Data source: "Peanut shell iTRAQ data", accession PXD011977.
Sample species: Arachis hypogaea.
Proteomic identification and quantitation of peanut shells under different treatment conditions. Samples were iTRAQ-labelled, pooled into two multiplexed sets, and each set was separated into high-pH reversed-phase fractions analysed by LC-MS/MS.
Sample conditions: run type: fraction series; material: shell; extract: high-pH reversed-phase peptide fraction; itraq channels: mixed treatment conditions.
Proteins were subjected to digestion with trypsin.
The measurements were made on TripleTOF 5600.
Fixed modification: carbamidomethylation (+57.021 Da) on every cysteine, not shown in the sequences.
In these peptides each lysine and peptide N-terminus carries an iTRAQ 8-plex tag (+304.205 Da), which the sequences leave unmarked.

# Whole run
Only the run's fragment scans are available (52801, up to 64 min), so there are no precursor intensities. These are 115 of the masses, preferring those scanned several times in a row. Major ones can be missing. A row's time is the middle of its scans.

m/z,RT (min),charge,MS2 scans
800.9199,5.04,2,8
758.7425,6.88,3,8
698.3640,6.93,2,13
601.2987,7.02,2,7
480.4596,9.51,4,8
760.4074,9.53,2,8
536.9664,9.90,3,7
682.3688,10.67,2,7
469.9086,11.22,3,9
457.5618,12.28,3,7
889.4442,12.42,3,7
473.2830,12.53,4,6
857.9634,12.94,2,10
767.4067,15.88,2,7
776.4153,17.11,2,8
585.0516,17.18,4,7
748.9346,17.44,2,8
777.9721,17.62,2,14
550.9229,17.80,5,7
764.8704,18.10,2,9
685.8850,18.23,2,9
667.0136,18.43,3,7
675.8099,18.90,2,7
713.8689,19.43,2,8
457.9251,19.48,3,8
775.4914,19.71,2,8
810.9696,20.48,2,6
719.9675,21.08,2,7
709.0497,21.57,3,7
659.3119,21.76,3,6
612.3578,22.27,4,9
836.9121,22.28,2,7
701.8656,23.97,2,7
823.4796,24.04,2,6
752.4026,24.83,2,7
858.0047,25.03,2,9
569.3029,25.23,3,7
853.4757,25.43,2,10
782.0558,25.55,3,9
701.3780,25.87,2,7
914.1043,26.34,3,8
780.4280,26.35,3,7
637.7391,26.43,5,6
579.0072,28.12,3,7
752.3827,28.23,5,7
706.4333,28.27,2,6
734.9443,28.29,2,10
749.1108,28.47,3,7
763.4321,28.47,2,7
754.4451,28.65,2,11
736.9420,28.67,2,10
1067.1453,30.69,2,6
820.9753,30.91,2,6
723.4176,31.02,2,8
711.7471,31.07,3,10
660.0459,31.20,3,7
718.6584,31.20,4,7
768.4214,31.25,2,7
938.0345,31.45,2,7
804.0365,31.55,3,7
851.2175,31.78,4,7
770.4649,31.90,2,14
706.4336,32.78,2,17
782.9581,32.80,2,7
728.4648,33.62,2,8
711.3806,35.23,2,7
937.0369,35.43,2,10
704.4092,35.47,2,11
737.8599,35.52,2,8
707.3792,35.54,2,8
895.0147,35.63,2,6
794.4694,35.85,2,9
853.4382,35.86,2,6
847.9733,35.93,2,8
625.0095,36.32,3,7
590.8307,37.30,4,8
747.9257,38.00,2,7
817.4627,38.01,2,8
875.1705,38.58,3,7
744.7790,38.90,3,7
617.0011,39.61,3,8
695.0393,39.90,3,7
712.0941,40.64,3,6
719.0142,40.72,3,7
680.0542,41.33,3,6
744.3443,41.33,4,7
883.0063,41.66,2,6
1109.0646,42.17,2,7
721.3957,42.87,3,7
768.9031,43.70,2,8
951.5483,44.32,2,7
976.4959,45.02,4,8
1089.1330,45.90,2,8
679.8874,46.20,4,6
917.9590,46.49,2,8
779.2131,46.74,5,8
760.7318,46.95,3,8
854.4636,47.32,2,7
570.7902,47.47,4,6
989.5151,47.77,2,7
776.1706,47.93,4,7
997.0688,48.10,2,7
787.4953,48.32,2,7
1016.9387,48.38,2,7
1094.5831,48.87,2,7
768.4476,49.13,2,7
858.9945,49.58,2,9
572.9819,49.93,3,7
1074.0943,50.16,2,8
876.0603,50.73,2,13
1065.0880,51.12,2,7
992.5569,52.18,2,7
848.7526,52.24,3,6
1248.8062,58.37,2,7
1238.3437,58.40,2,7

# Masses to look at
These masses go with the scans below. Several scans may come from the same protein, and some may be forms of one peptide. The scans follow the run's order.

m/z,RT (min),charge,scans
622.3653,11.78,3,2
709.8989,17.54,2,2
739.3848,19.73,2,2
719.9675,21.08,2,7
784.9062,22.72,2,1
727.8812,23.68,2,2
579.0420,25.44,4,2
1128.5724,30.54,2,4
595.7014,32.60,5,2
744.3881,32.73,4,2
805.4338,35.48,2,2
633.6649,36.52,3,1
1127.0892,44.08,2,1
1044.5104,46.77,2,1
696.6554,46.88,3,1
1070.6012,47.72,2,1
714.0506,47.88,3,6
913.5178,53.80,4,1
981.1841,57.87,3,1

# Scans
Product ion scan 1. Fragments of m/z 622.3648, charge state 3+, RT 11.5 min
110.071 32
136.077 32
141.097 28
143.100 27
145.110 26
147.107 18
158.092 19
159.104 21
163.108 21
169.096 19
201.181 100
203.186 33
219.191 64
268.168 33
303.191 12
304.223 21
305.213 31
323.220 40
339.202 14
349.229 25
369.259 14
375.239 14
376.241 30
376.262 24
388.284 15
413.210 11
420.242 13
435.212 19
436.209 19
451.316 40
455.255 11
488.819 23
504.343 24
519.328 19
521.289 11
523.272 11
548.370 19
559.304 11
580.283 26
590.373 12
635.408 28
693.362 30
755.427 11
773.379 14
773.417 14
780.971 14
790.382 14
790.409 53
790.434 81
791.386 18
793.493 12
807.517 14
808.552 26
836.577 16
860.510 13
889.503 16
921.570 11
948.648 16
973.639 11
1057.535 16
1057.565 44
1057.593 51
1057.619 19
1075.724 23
Top hit: AKPAVPLGANYR, probability 99%
Protein: Glucose-1-phosphate adenylyltransferase (Ahy_B07g088868, A0A444YFQ5)
Labelled peaks:
- immonium Y, 136.077
- y1-NH3, 158.092
- int(PAV), 268.168
- intact tag, 305.213
- int(PLGA), 339.202
- b4^2+, 488.819
- y4, 523.272
- y5, 580.283
- y6, 693.362
- y7-NH3, 773.379
- y7, 790.409
- b2, 808.552
- y8, 889.503
- y10, 1057.565
- b5, 1075.724

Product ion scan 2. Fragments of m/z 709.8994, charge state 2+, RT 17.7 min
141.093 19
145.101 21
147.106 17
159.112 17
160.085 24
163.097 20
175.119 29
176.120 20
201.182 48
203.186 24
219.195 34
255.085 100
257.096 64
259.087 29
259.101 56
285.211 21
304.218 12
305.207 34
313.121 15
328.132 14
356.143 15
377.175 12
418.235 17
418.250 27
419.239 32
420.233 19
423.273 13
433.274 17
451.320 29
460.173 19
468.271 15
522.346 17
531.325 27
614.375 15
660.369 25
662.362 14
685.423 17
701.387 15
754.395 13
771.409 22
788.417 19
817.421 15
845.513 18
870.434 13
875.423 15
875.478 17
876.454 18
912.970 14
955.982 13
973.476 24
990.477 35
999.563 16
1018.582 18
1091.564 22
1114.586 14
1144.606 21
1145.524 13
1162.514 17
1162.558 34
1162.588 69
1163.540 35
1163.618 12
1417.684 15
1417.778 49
Top hit: unassigned

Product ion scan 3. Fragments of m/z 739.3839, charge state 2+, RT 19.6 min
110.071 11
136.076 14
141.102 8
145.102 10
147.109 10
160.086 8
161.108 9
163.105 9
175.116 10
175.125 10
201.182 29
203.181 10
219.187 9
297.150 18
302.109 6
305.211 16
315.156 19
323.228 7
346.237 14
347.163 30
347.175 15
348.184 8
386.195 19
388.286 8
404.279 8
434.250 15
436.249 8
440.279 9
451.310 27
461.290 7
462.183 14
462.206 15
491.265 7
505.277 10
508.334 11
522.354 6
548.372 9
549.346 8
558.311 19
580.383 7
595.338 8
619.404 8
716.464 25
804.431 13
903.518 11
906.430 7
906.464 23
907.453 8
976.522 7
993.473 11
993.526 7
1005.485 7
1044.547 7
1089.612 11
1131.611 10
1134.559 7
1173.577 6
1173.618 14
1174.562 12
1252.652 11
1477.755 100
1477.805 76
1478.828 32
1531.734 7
Top hit: EALGEVLN[+0.9840]GDR, probability 55%
Protein: Transmembrane 9 superfamily member (Ahy_A05g022660, A0A445D152), if the peptide is right
Labelled peaks:
- y1, 175.116
- intact tag, 305.211
- y3, 347.163
- b1, 434.250
- y4, 462.183
- b2, 505.277
- b5, 804.431
- b6, 903.518
- b8, 1131.611
- prec, 1477.755

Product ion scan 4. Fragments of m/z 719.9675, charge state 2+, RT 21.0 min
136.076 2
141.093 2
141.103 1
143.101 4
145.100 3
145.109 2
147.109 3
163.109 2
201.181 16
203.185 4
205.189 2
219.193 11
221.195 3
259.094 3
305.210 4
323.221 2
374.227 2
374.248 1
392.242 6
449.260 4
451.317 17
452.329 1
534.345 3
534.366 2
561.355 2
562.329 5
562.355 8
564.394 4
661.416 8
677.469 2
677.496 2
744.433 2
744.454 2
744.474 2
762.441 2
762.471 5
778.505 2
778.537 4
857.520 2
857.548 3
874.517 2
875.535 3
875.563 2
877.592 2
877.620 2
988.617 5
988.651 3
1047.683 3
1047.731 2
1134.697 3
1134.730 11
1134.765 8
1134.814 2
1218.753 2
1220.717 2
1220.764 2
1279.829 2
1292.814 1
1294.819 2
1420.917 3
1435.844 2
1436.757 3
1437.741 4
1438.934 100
Top hit: SGIVTIIK, probability 99%
Protein: Glucose-1-phosphate adenylyltransferase (Ahy_B07g088868, A0A444YFQ5)
Labelled peaks:
- intact tag, 305.210
- b1, 392.242
- b2, 449.260
- y1, 451.317
- a3, 534.345
- b3, 562.355
- y2, 564.394
- b4, 661.416
- y3, 677.496
- b5-H2O, 744.454
- b5, 762.471
- y4, 778.537
- b6-H2O, 857.548
- b6, 875.563
- y5, 877.592
- b7, 988.651

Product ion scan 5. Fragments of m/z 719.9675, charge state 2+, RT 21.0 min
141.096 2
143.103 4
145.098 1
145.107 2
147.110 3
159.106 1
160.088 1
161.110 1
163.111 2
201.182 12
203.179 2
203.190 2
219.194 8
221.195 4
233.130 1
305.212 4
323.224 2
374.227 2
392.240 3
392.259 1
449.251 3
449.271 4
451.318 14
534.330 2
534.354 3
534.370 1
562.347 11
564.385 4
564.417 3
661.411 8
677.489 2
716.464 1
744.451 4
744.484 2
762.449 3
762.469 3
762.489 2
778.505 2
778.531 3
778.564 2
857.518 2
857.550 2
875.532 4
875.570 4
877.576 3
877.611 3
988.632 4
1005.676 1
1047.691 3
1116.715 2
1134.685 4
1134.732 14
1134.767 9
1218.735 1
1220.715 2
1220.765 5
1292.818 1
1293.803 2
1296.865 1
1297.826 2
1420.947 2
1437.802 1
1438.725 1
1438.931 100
The same precursor as scan 4 and at about the same time. The peaks in common include scan 4's b3, b4, b5, b7, y1, y3, y4 and y5.
Top hit: SGIVTIIK, probability 99%
Protein: Glucose-1-phosphate adenylyltransferase (Ahy_B07g088868, A0A444YFQ5)
Labelled peaks:
- intact tag, 305.212
- b1, 392.240
- b2, 449.271
- y1, 451.318
- a3, 534.354
- b3, 562.347
- b4, 661.411
- y3, 677.489
- b5-H2O, 744.451
- b5, 762.469
- y4, 778.531
- b6-H2O, 857.550
- y5, 877.611
- b7, 988.632
- y7, 1047.691

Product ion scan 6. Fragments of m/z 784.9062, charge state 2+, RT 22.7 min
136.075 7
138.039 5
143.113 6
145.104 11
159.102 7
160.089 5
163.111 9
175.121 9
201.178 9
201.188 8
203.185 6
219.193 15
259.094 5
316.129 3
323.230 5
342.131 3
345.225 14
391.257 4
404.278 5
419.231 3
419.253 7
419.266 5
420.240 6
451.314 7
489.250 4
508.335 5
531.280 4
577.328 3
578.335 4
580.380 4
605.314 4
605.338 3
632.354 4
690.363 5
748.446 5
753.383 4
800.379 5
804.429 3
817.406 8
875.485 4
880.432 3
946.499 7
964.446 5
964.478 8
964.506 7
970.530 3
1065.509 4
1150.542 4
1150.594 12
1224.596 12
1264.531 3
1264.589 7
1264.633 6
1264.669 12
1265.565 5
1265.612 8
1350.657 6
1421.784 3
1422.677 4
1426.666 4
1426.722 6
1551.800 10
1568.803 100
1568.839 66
Top hit: NWFQGTADAVR, probability 90%
Protein: Glucose-1-phosphate adenylyltransferase (Ahy_B07g088868, A0A444YFQ5)
Labelled peaks:
- y1, 175.121
- y3, 345.225
- a1, 391.257
- b1, 419.253
- y5, 531.280
- a2, 577.328
- b2, 605.338
- y8-NH3, 800.379
- y8, 817.406
- y9, 964.478
- y10, 1150.542
- b8, 1224.596
- prec, 1568.803

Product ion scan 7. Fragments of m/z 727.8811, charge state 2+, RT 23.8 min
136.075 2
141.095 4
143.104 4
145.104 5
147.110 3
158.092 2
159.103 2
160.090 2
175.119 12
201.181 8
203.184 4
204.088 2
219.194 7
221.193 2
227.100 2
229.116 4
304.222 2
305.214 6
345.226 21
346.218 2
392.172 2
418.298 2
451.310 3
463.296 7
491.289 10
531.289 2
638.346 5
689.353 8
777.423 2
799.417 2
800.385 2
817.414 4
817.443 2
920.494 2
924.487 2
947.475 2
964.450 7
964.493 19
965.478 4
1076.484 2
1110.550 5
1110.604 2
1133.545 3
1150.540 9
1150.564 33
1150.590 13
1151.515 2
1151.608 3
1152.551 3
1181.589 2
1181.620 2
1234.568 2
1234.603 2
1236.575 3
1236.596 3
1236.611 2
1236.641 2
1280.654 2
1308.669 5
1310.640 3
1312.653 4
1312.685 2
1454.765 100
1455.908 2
Compared with scan 6, this peptide measures about 114.05 Da lighter. The peaks in common include scan 6's y1, y3, y5, y8 and y9. Shifted by that mass: that scan's b2 to 491.289 (b1 here), b8 to 1110.550 (b7 here).
Top hit: WFQGTADAVR, probability 99%
Protein: Glucose-1-phosphate adenylyltransferase (Ahy_B07g088868, A0A444YFQ5)
Labelled peaks:
- y1-NH3, 158.092
- y1, 175.119
- intact tag, 305.214
- y3, 345.226
- a1, 463.296
- b1, 491.289
- y5, 531.289
- y7, 689.353
- y8-NH3, 800.385
- y8, 817.414
- b5, 924.487
- y9, 964.493
- b7, 1110.550
- b8, 1181.589
- b9, 1280.654
- prec, 1454.765

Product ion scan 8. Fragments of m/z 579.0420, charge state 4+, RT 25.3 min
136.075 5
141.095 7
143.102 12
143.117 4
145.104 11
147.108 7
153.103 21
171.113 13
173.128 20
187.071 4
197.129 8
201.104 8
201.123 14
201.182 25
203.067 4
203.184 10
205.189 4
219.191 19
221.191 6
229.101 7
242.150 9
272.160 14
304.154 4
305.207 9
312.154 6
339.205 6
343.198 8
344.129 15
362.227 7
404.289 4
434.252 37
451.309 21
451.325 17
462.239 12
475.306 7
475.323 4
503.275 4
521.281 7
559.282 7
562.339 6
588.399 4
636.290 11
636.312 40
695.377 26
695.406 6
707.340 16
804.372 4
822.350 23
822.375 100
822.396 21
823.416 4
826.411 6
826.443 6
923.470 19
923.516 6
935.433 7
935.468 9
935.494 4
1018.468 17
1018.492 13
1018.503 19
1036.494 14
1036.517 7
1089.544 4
Top hit: ESDADITVAALPMDEK, probability 99%
Protein: Glucose-1-phosphate adenylyltransferase (Ahy_B07g088868, A0A444YFQ5)
Labelled peaks:
- int(VA-CO), 143.117
- int(VA), 171.113
- int(TV-CO), 173.128
- int(DA), 187.071
- int(PM-CO), 201.104
- int(TV), 201.123
- int(SD), 203.067
- int(PM), 229.101
- int(VAA), 242.150
- int(TVA), 272.160
- int(TVAA), 343.198
- b1, 434.252
- y1, 451.325
- y5^2+, 462.239
- b2-H2O, 503.275
- b2, 521.281
- y2-H2O, 562.339
- b3, 636.312
- y3, 695.377
- b4, 707.340
- b5-H2O, 804.372
- b5, 822.375
- y4, 826.443
- y5, 923.470
- b6, 935.468
- b7-H2O, 1018.503
- b7, 1036.517

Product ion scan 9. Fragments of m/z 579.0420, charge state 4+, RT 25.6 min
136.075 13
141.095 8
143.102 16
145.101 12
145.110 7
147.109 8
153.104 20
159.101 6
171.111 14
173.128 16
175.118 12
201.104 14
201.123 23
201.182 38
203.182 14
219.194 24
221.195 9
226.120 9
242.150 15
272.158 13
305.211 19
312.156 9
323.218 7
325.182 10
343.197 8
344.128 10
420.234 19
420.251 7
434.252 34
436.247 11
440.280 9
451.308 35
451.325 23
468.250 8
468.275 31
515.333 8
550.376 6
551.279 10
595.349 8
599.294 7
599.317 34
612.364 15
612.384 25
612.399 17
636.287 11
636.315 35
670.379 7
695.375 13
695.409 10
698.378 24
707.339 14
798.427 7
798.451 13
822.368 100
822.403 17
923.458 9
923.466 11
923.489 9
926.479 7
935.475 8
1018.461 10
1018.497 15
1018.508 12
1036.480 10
Same precursor as scan 8 and at about the same time. Shared peaks include scan 8's b1, b3, b4, b5, b6, y1, y3 and y5.
Top hit: ESDADITVAALPMDEK, probability 99%
Protein: Glucose-1-phosphate adenylyltransferase (Ahy_B07g088868, A0A444YFQ5)
Labelled peaks:
- int(VAA), 242.150
- int(TVA), 272.158
- intact tag, 305.211
- int(TVAA), 343.197
- int(PMD), 344.128
- b1, 434.252
- y1, 451.325
- b3, 636.315
- y3, 695.375
- b4, 707.339
- b5, 822.368
- y5, 923.489
- b6, 935.475
- b7-H2O, 1018.497

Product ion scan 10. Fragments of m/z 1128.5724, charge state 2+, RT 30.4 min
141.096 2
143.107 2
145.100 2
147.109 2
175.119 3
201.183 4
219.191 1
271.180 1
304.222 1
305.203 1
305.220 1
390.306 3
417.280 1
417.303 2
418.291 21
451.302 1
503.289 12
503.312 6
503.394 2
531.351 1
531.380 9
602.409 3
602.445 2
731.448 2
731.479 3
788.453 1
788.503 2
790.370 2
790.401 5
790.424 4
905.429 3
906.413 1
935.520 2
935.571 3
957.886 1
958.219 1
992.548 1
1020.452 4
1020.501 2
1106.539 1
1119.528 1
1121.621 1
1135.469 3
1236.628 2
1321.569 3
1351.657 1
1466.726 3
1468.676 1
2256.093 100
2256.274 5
Top hit: LIAEGFGEDDDATDSQLR, probability 99%
Protein: AP-4 complex subunit epsilon (Ahy_Scaffold1g107287, A0A444WV44)
Labelled peaks:
- y1, 175.119
- y2-NH3, 271.180
- a1, 390.306
- b1, 418.291
- y4, 503.289
- a2, 503.394
- b2, 531.380
- b3, 602.409
- b4, 731.448
- y7, 790.401
- y8, 905.429
- b7, 992.548
- y9, 1020.452
- prec-H2O^2+, 1119.528
- b8, 1121.621
- y10, 1135.469
- b9, 1236.628
- y12, 1321.569
- b10, 1351.657

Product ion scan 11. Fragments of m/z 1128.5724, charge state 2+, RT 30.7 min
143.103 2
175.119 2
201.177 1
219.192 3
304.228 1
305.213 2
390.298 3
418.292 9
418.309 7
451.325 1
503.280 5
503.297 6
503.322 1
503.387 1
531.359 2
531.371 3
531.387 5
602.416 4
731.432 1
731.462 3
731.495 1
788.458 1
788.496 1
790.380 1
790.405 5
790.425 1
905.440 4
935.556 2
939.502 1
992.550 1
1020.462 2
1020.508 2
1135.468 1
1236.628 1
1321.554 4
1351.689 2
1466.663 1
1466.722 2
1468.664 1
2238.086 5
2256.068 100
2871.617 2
Same precursor as scan 10 and at about the same time. Recurring here: scan 10's b9, y1, y4, y7, y8, y9, y10 and y12.
Top hit: LIAEGFGEDDDATDSQLR, probability 99%
Protein: AP-4 complex subunit epsilon (Ahy_Scaffold1g107287, A0A444WV44)
Labelled peaks:
- y1, 175.119
- intact tag, 305.213
- a1, 390.298
- b1, 418.292
- y4, 503.297
- a2, 503.387
- b2, 531.387
- b3, 602.416
- b4, 731.462
- b5, 788.496
- y7, 790.405
- y8, 905.440
- b6, 935.556
- y9, 1020.462
- y10, 1135.468
- b9, 1236.628
- y12, 1321.554
- b10, 1351.689
- b11, 1466.722

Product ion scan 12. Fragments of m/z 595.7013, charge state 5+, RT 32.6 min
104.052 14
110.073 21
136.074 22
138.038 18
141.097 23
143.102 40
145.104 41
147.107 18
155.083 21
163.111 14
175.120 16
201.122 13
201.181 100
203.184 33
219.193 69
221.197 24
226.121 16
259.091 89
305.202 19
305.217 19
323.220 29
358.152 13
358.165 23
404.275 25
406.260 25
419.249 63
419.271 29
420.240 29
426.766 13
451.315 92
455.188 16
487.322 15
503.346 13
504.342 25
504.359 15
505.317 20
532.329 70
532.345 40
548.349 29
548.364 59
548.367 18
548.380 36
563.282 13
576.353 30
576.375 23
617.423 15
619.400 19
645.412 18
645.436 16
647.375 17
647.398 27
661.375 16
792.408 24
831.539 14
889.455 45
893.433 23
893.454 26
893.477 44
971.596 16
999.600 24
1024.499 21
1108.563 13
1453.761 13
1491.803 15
Top hit: DKFPGANDFGSEVIPGATSIGMR, probability 90%
Protein: Glucose-1-phosphate adenylyltransferase (Ahy_B07g088868, A0A444YFQ5)
Labelled peaks:
- immonium M, 104.052
- y1, 175.120
- b1, 420.240
- b2^2+, 426.766
- b7-NH3^2+, 661.375
- y8, 792.408
- y9, 889.455
- a3, 971.596
- b3, 999.600
- b8, 1453.761

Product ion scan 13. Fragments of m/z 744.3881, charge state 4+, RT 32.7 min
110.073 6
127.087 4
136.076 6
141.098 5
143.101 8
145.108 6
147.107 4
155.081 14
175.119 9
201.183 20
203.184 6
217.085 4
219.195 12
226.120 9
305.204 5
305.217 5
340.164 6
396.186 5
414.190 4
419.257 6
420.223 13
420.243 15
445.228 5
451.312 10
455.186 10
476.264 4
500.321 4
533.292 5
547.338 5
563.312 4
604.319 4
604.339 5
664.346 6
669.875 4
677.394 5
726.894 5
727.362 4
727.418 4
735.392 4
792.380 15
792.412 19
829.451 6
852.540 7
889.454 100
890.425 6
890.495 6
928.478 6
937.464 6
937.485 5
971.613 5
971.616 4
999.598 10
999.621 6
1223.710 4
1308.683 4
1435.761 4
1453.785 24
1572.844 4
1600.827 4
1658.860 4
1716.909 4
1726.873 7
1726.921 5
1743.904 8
The same neutral mass as scan 12, at another charge and at about the same time. The peaks in common include that scan's b1, b3, b8, y1, y8 and y9.
Top hit: DKFPGANDFGSEVIPGATSIGMR, probability 99%
Protein: Glucose-1-phosphate adenylyltransferase (Ahy_B07g088868, A0A444YFQ5)
Labelled peaks:
- int(PG-CO), 127.087
- int(PG), 155.081
- y1, 175.119
- int(PGA), 226.120
- int(PGAN), 340.164
- b1, 420.243
- y9^2+, 445.228
- int(PGAND), 455.186
- y4, 476.264
- b6-NH3^2+, 604.339
- y6, 664.346
- b7^2+, 669.875
- y7, 735.392
- y8, 792.412
- b10^2+, 829.451
- b2, 852.540
- y9, 889.454
- b12-H2O^2+, 928.478
- b12^2+, 937.485
- a3, 971.613
- b3, 999.598
- b8-H2O, 1435.761
- b8, 1453.785
- b9, 1600.827
- b11-H2O, 1726.921

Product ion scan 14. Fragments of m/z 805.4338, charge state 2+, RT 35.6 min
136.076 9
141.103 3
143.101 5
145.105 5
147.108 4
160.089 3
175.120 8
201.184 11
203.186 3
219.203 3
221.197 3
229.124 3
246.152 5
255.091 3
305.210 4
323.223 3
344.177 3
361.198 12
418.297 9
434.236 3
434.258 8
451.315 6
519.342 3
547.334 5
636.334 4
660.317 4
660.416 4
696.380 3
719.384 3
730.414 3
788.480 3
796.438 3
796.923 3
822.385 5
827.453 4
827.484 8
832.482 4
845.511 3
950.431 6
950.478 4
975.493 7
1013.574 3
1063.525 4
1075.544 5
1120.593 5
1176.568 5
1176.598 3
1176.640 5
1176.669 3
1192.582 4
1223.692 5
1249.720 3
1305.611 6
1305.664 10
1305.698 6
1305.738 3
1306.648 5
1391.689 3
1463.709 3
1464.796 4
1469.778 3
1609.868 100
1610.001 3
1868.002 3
Top hit: ELIQGFQEWR, probability 99%
Protein: Transcription elongation factor spt6 (Ahy_B06g083641, A0A444YQ51)
Labelled peaks:
- y1, 175.120
- intact tag, 305.210
- y2-NH3, 344.177
- y2, 361.198
- b1, 434.258
- a2, 519.342
- b2, 547.334
- b3, 660.416
- b4, 788.480
- prec-H2O^2+, 796.438
- prec-NH3^2+, 796.923
- y6, 822.385
- b5-H2O, 827.484
- b5, 845.511
- y7, 950.431
- y8, 1063.525
- y9, 1176.598

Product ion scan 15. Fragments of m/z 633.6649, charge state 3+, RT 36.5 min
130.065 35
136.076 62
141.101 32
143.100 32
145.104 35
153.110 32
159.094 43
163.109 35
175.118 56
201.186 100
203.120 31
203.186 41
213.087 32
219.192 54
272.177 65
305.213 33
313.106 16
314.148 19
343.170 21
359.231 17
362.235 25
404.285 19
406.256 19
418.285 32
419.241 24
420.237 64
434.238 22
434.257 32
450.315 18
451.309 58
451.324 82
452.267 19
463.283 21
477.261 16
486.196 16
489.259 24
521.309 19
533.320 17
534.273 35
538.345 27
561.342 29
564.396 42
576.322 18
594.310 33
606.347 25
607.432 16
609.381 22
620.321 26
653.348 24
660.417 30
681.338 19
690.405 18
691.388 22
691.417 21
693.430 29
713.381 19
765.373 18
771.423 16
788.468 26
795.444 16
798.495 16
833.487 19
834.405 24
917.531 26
Top hit: DNFTSLEQVTTALR, probability 98%
Protein: RING-type domain-containing protein (Ahy_A01g004784, A0A445EX43)
Labelled peaks:
- y1, 175.118
- intact tag, 305.213
- b1, 420.237
- b2, 534.273
- y5, 561.342
- a3, 653.348
- y6, 660.417
- b3, 681.338
- b4-NH3, 765.373
- y7-NH3, 771.423
- y7, 788.468

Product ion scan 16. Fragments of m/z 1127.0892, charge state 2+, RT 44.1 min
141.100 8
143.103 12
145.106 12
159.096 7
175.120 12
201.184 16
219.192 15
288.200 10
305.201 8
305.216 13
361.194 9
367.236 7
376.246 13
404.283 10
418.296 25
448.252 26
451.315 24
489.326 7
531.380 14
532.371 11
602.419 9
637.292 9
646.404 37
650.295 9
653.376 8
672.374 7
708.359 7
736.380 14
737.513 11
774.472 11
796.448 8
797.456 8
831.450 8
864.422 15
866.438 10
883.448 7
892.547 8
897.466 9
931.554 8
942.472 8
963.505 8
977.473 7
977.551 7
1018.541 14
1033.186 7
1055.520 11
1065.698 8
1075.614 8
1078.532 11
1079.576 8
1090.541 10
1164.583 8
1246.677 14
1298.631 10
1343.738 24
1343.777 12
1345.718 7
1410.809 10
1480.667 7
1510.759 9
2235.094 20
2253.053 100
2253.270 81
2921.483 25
Top hit: LIDQFNEYYISDSVSR, probability 90%
Protein: Transcription elongation factor spt6 (Ahy_B06g083641, A0A444YQ51)
Labelled peaks:
- y1, 175.120
- b1, 418.296
- y4, 448.252
- b2, 531.380
- b3, 646.404
- b4, 774.472
- b6-NH3, 1018.541
Probably mixed in: KEQVFSTYSDNQPGVLIQVFEGER, charge 3, m/z 1126.95; its peaks: y5 637.292, y7 864.422, y11 1246.677, y12 1343.738

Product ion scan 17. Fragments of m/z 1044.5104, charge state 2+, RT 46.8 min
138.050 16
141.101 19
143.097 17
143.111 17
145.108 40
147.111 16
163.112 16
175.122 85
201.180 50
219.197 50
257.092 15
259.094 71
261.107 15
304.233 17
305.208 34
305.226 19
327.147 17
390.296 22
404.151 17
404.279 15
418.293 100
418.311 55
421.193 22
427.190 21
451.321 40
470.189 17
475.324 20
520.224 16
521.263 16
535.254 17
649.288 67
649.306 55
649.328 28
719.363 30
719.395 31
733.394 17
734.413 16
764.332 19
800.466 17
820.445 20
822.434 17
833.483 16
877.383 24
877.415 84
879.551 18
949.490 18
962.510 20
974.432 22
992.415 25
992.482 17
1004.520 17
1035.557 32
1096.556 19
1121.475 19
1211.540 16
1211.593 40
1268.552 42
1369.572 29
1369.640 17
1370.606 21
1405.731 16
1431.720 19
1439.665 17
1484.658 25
Top hit: IGEDTFEDLDEVMDR, probability 99%
Protein: Transcription elongation factor spt6 (Ahy_B06g083641, A0A444YQ51)
Labelled peaks:
- y1, 175.122
- a1, 390.296
- b1, 418.293
- y3, 421.193
- b2, 475.324
- y5, 649.306
- b4, 719.395
- y6, 764.332
- b5, 820.445
- y7, 877.415
- b6-H2O, 949.490
- y8-H2O, 974.432
- b7, 1096.556
- y9, 1121.475
- b8, 1211.593
- y10, 1268.552
- y11, 1369.572
- b10, 1439.665
- y12, 1484.658

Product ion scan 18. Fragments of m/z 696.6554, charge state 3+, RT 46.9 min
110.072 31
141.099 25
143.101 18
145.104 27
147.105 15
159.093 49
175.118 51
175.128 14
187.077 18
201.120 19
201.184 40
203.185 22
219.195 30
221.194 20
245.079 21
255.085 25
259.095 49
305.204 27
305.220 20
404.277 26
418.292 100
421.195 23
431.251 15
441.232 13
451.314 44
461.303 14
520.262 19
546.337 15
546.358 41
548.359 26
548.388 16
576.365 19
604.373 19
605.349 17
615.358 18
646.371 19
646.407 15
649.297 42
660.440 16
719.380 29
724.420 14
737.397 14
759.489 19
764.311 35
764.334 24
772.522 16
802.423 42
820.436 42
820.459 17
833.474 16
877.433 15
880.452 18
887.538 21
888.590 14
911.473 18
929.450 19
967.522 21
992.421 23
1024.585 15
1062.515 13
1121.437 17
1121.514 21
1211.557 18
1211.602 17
The same neutral mass as scan 17, at another charge and at about the same time. The peaks in common include that scan's b1, b4, b5, y1, y3, y5 and y6.
Top hit: IGEDTFEDLDEVMDR, probability 99%
Protein: Transcription elongation factor spt6 (Ahy_B06g083641, A0A444YQ51)
Labelled peaks:
- y1, 175.118
- b1, 418.292
- y3, 421.195
- y4, 520.262
- a3, 576.365
- b3, 604.373
- y5, 649.297
- b4, 719.380
- y6, 764.334
- b5-H2O, 802.423
- b5, 820.436
- b6, 967.522
- y8, 992.421
- b8, 1211.557

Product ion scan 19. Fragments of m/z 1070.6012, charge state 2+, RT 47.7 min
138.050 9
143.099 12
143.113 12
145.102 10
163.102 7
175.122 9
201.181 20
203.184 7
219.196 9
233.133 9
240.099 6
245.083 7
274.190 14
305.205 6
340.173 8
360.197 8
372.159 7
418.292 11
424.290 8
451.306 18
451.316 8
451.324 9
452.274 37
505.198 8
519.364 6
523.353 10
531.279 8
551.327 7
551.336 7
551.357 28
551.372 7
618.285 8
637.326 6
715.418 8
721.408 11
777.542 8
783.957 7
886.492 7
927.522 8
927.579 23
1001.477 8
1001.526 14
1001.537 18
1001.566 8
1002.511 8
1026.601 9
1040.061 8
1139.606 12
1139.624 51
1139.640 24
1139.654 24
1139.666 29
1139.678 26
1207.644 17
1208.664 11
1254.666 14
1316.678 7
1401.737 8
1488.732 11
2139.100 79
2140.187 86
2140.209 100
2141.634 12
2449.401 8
Top hit: FVTSFDPDVIAIQEVR, probability 99%
Protein: DNA-(apurinic or apyrimidinic site) endonuclease (Ahy_A03g014006, A0A445DWN8)
Labelled peaks:
- y1, 175.122
- y2, 274.190
- a1, 424.290
- b1, 452.274
- a2, 523.353
- y4, 531.279
- b2, 551.357
- y6, 715.418
- b4-H2O, 721.408
- b5, 886.492
- y8, 927.579
- b6, 1001.526
- y10, 1139.640
- y11, 1254.666
- y12, 1401.737

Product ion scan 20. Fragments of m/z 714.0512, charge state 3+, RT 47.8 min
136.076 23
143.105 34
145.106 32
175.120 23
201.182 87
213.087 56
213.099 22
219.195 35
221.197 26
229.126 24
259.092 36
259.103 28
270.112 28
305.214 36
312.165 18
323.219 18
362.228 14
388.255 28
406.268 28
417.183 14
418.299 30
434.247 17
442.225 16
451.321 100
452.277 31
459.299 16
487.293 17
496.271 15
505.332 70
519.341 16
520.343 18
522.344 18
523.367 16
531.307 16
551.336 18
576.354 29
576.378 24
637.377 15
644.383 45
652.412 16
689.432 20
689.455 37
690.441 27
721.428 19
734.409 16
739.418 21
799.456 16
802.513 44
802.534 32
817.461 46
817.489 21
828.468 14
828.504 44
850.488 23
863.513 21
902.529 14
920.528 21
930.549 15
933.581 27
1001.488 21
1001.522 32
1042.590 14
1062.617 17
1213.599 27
Same neutral mass as scan 19, at another charge and at about the same time. Recurring here: that scan's b1, b6 and y1.
Top hit: FVTSFDPDVIAIQEVR, probability 90%
Protein: DNA-(apurinic or apyrimidinic site) endonuclease (Ahy_A03g014006, A0A445DWN8)
Labelled peaks:
- y1, 175.120
- intact tag, 305.214
- b1, 452.277
- y5, 644.383
- b4-H2O, 721.428
- b4, 739.418
- y7, 828.504
- b6, 1001.522
- y9, 1042.590
- b8, 1213.599

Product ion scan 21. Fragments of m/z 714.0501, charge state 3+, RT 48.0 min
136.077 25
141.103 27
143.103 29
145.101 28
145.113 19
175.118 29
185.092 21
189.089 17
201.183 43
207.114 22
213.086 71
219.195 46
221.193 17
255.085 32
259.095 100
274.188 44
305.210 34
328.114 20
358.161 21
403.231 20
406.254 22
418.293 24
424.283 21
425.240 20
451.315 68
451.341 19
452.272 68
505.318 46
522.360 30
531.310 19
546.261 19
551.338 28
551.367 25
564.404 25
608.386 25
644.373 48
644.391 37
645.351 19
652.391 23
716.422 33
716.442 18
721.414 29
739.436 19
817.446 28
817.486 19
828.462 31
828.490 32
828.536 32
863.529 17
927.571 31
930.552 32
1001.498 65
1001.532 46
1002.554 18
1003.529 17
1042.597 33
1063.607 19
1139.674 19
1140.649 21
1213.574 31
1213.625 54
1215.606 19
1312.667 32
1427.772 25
Same precursor as scan 20 and at about the same time. Shared peaks include scan 20's b4, b6, b8, y1, y5, y7 and y9.
Top hit: FVTSFDPDVIAIQEVR, probability 99%
Protein: DNA-(apurinic or apyrimidinic site) endonuclease (Ahy_A03g014006, A0A445DWN8)
Labelled peaks:
- y1, 175.118
- y2, 274.188
- int(DPD), 328.114
- y3, 403.231
- a1, 424.283
- int(PDVI), 425.240
- y5, 644.373
- b3, 652.391
- b4-H2O, 721.414
- b4, 739.436
- y7, 828.490
- y8, 927.571
- b6, 1001.532
- y9, 1042.597
- b8, 1213.625
- b9, 1312.667

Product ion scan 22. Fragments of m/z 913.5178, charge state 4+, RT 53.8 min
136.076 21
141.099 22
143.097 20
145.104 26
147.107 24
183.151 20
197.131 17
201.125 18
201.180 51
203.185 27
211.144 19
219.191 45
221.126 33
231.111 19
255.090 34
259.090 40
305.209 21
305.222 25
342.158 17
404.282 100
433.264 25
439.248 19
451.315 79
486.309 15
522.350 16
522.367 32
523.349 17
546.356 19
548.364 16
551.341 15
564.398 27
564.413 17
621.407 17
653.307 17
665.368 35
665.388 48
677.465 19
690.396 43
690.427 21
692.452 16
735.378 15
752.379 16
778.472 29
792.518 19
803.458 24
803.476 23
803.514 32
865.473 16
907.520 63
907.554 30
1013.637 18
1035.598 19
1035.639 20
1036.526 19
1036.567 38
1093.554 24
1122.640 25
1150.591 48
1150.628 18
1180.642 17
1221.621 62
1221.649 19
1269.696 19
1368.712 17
Top hit: QSAVIPLLDLAQQQHGGWLPVSAMNAVAK, probability 90%
Protein: Large ribosomal subunit protein uL30 N-terminal eukaryotes domain-containing protein (Ahy_A08g038701, A0A445BU40)
Labelled peaks:
- intact tag, 305.209
- b1, 433.264
- y1, 451.315
- y2, 522.350
- y3, 621.407
- b4, 690.396
- y4, 692.452
- b5, 803.476
- b7, 1013.637
- b19^2+, 1180.642
- b21-H2O^2+, 1269.696
Probably mixed in: VFNLEEGGAFTFSGADDLLK, charge 3, m/z 913.49; its peaks: b2 551.341, y2 564.398, b3 665.388, b4 778.472, b8 1150.591, b9 1221.621

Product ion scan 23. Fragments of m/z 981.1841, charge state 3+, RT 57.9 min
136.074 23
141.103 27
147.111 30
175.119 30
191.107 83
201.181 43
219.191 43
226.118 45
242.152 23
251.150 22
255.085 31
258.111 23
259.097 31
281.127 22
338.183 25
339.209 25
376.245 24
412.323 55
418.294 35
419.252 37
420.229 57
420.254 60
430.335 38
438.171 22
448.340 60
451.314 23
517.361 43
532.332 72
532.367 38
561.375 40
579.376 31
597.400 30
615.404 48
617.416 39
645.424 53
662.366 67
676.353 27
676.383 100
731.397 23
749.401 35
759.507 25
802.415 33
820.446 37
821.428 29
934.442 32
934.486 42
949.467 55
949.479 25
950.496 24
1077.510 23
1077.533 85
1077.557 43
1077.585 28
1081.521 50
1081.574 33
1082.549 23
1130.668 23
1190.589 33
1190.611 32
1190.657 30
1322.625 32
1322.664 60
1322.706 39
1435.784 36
Top hit: DLESAEQLSTQIGALFEEPQIYR, probability 99%
Protein: Glucose-6-phosphate 1-dehydrogenase (Ahy_A10g047211, A0A445B1Z1)
Labelled peaks:
- immonium Y, 136.074
- y1, 175.119
- int(IGA), 242.152
- y2, 338.183
- b3, 662.366
- y5, 676.383
- b4-H2O, 731.397
- b4, 749.401
- b5-H2O, 802.415
- b5, 820.446
- b6, 949.479
- b7, 1077.533
- y8, 1081.521
- b8, 1190.611
- y11, 1322.664
- y12, 1435.784

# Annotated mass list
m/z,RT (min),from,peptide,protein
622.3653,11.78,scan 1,AKPAVPLGANYR,Glucose-1-phosphate adenylyltransferase (A0A444YFQ5)
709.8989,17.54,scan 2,no label,-
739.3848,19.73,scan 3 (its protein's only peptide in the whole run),EALGEVLN[+0.9840]GDR (uncertain),"Transmembrane 9 superfamily member (A0A445D152), if the peptide is right (rests on one peptide)"
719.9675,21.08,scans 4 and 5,SGIVTIIK,Glucose-1-phosphate adenylyltransferase (A0A444YFQ5)
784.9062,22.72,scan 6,NWFQGTADAVR,Glucose-1-phosphate adenylyltransferase (A0A444YFQ5)
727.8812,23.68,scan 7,WFQGTADAVR,Glucose-1-phosphate adenylyltransferase (A0A444YFQ5)
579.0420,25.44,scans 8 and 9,ESDADITVAALPMDEK,Glucose-1-phosphate adenylyltransferase (A0A444YFQ5)
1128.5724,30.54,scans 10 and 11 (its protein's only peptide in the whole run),LIAEGFGEDDDATDSQLR,AP-4 complex subunit epsilon (A0A444WV44) (rests on one peptide)
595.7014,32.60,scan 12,DKFPGANDFGSEVIPGATSIGMR,Glucose-1-phosphate adenylyltransferase (A0A444YFQ5)
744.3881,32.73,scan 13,DKFPGANDFGSEVIPGATSIGMR,Glucose-1-phosphate adenylyltransferase (A0A444YFQ5)
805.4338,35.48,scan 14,ELIQGFQEWR,Transcription elongation factor spt6 (A0A444YQ51)
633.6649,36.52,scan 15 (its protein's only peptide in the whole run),DNFTSLEQVTTALR,RING-type domain-containing protein (A0A445EX43) (rests on one peptide)
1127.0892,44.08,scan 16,LIDQFNEYYISDSVSR,Transcription elongation factor spt6 (A0A444YQ51)
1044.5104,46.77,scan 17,IGEDTFEDLDEVMDR,Transcription elongation factor spt6 (A0A444YQ51)
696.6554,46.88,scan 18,IGEDTFEDLDEVMDR,Transcription elongation factor spt6 (A0A444YQ51)
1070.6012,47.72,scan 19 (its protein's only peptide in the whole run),FVTSFDPDVIAIQEVR,DNA-(apurinic or apyrimidinic site) endonuclease (A0A445DWN8) (rests on one peptide)
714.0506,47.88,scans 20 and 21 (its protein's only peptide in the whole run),FVTSFDPDVIAIQEVR,DNA-(apurinic or apyrimidinic site) endonuclease (A0A445DWN8) (rests on one peptide)
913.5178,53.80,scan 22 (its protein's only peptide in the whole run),QSAVIPLLDLAQQQHGGWLPVSAMNAVAK,Large ribosomal subunit protein uL30 N-terminal eukaryotes domain-containing protein (A0A445BU40) (rests on one peptide)
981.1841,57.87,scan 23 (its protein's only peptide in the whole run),DLESAEQLSTQIGALFEEPQIYR,Glucose-6-phosphate 1-dehydrogenase (A0A445B1Z1) (rests on one peptide)

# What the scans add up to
- Scans 1, 4, 5, 6, 7, 8, 9, 12 and 13: 6 peptides of Glucose-1-phosphate adenylyltransferase (Ahy_B07g088868, A0A444YFQ5). These scans cover residues 112-123, 185-195, 231-246, 316-338 and 504-511 of its 521 residues.
- Scans 14, 16, 17 and 18: 3 peptides of Transcription elongation factor spt6 (Ahy_B06g083641, A0A444YQ51). These scans cover residues 652-667, 1092-1101 and 1322-1336 of its 1647 residues.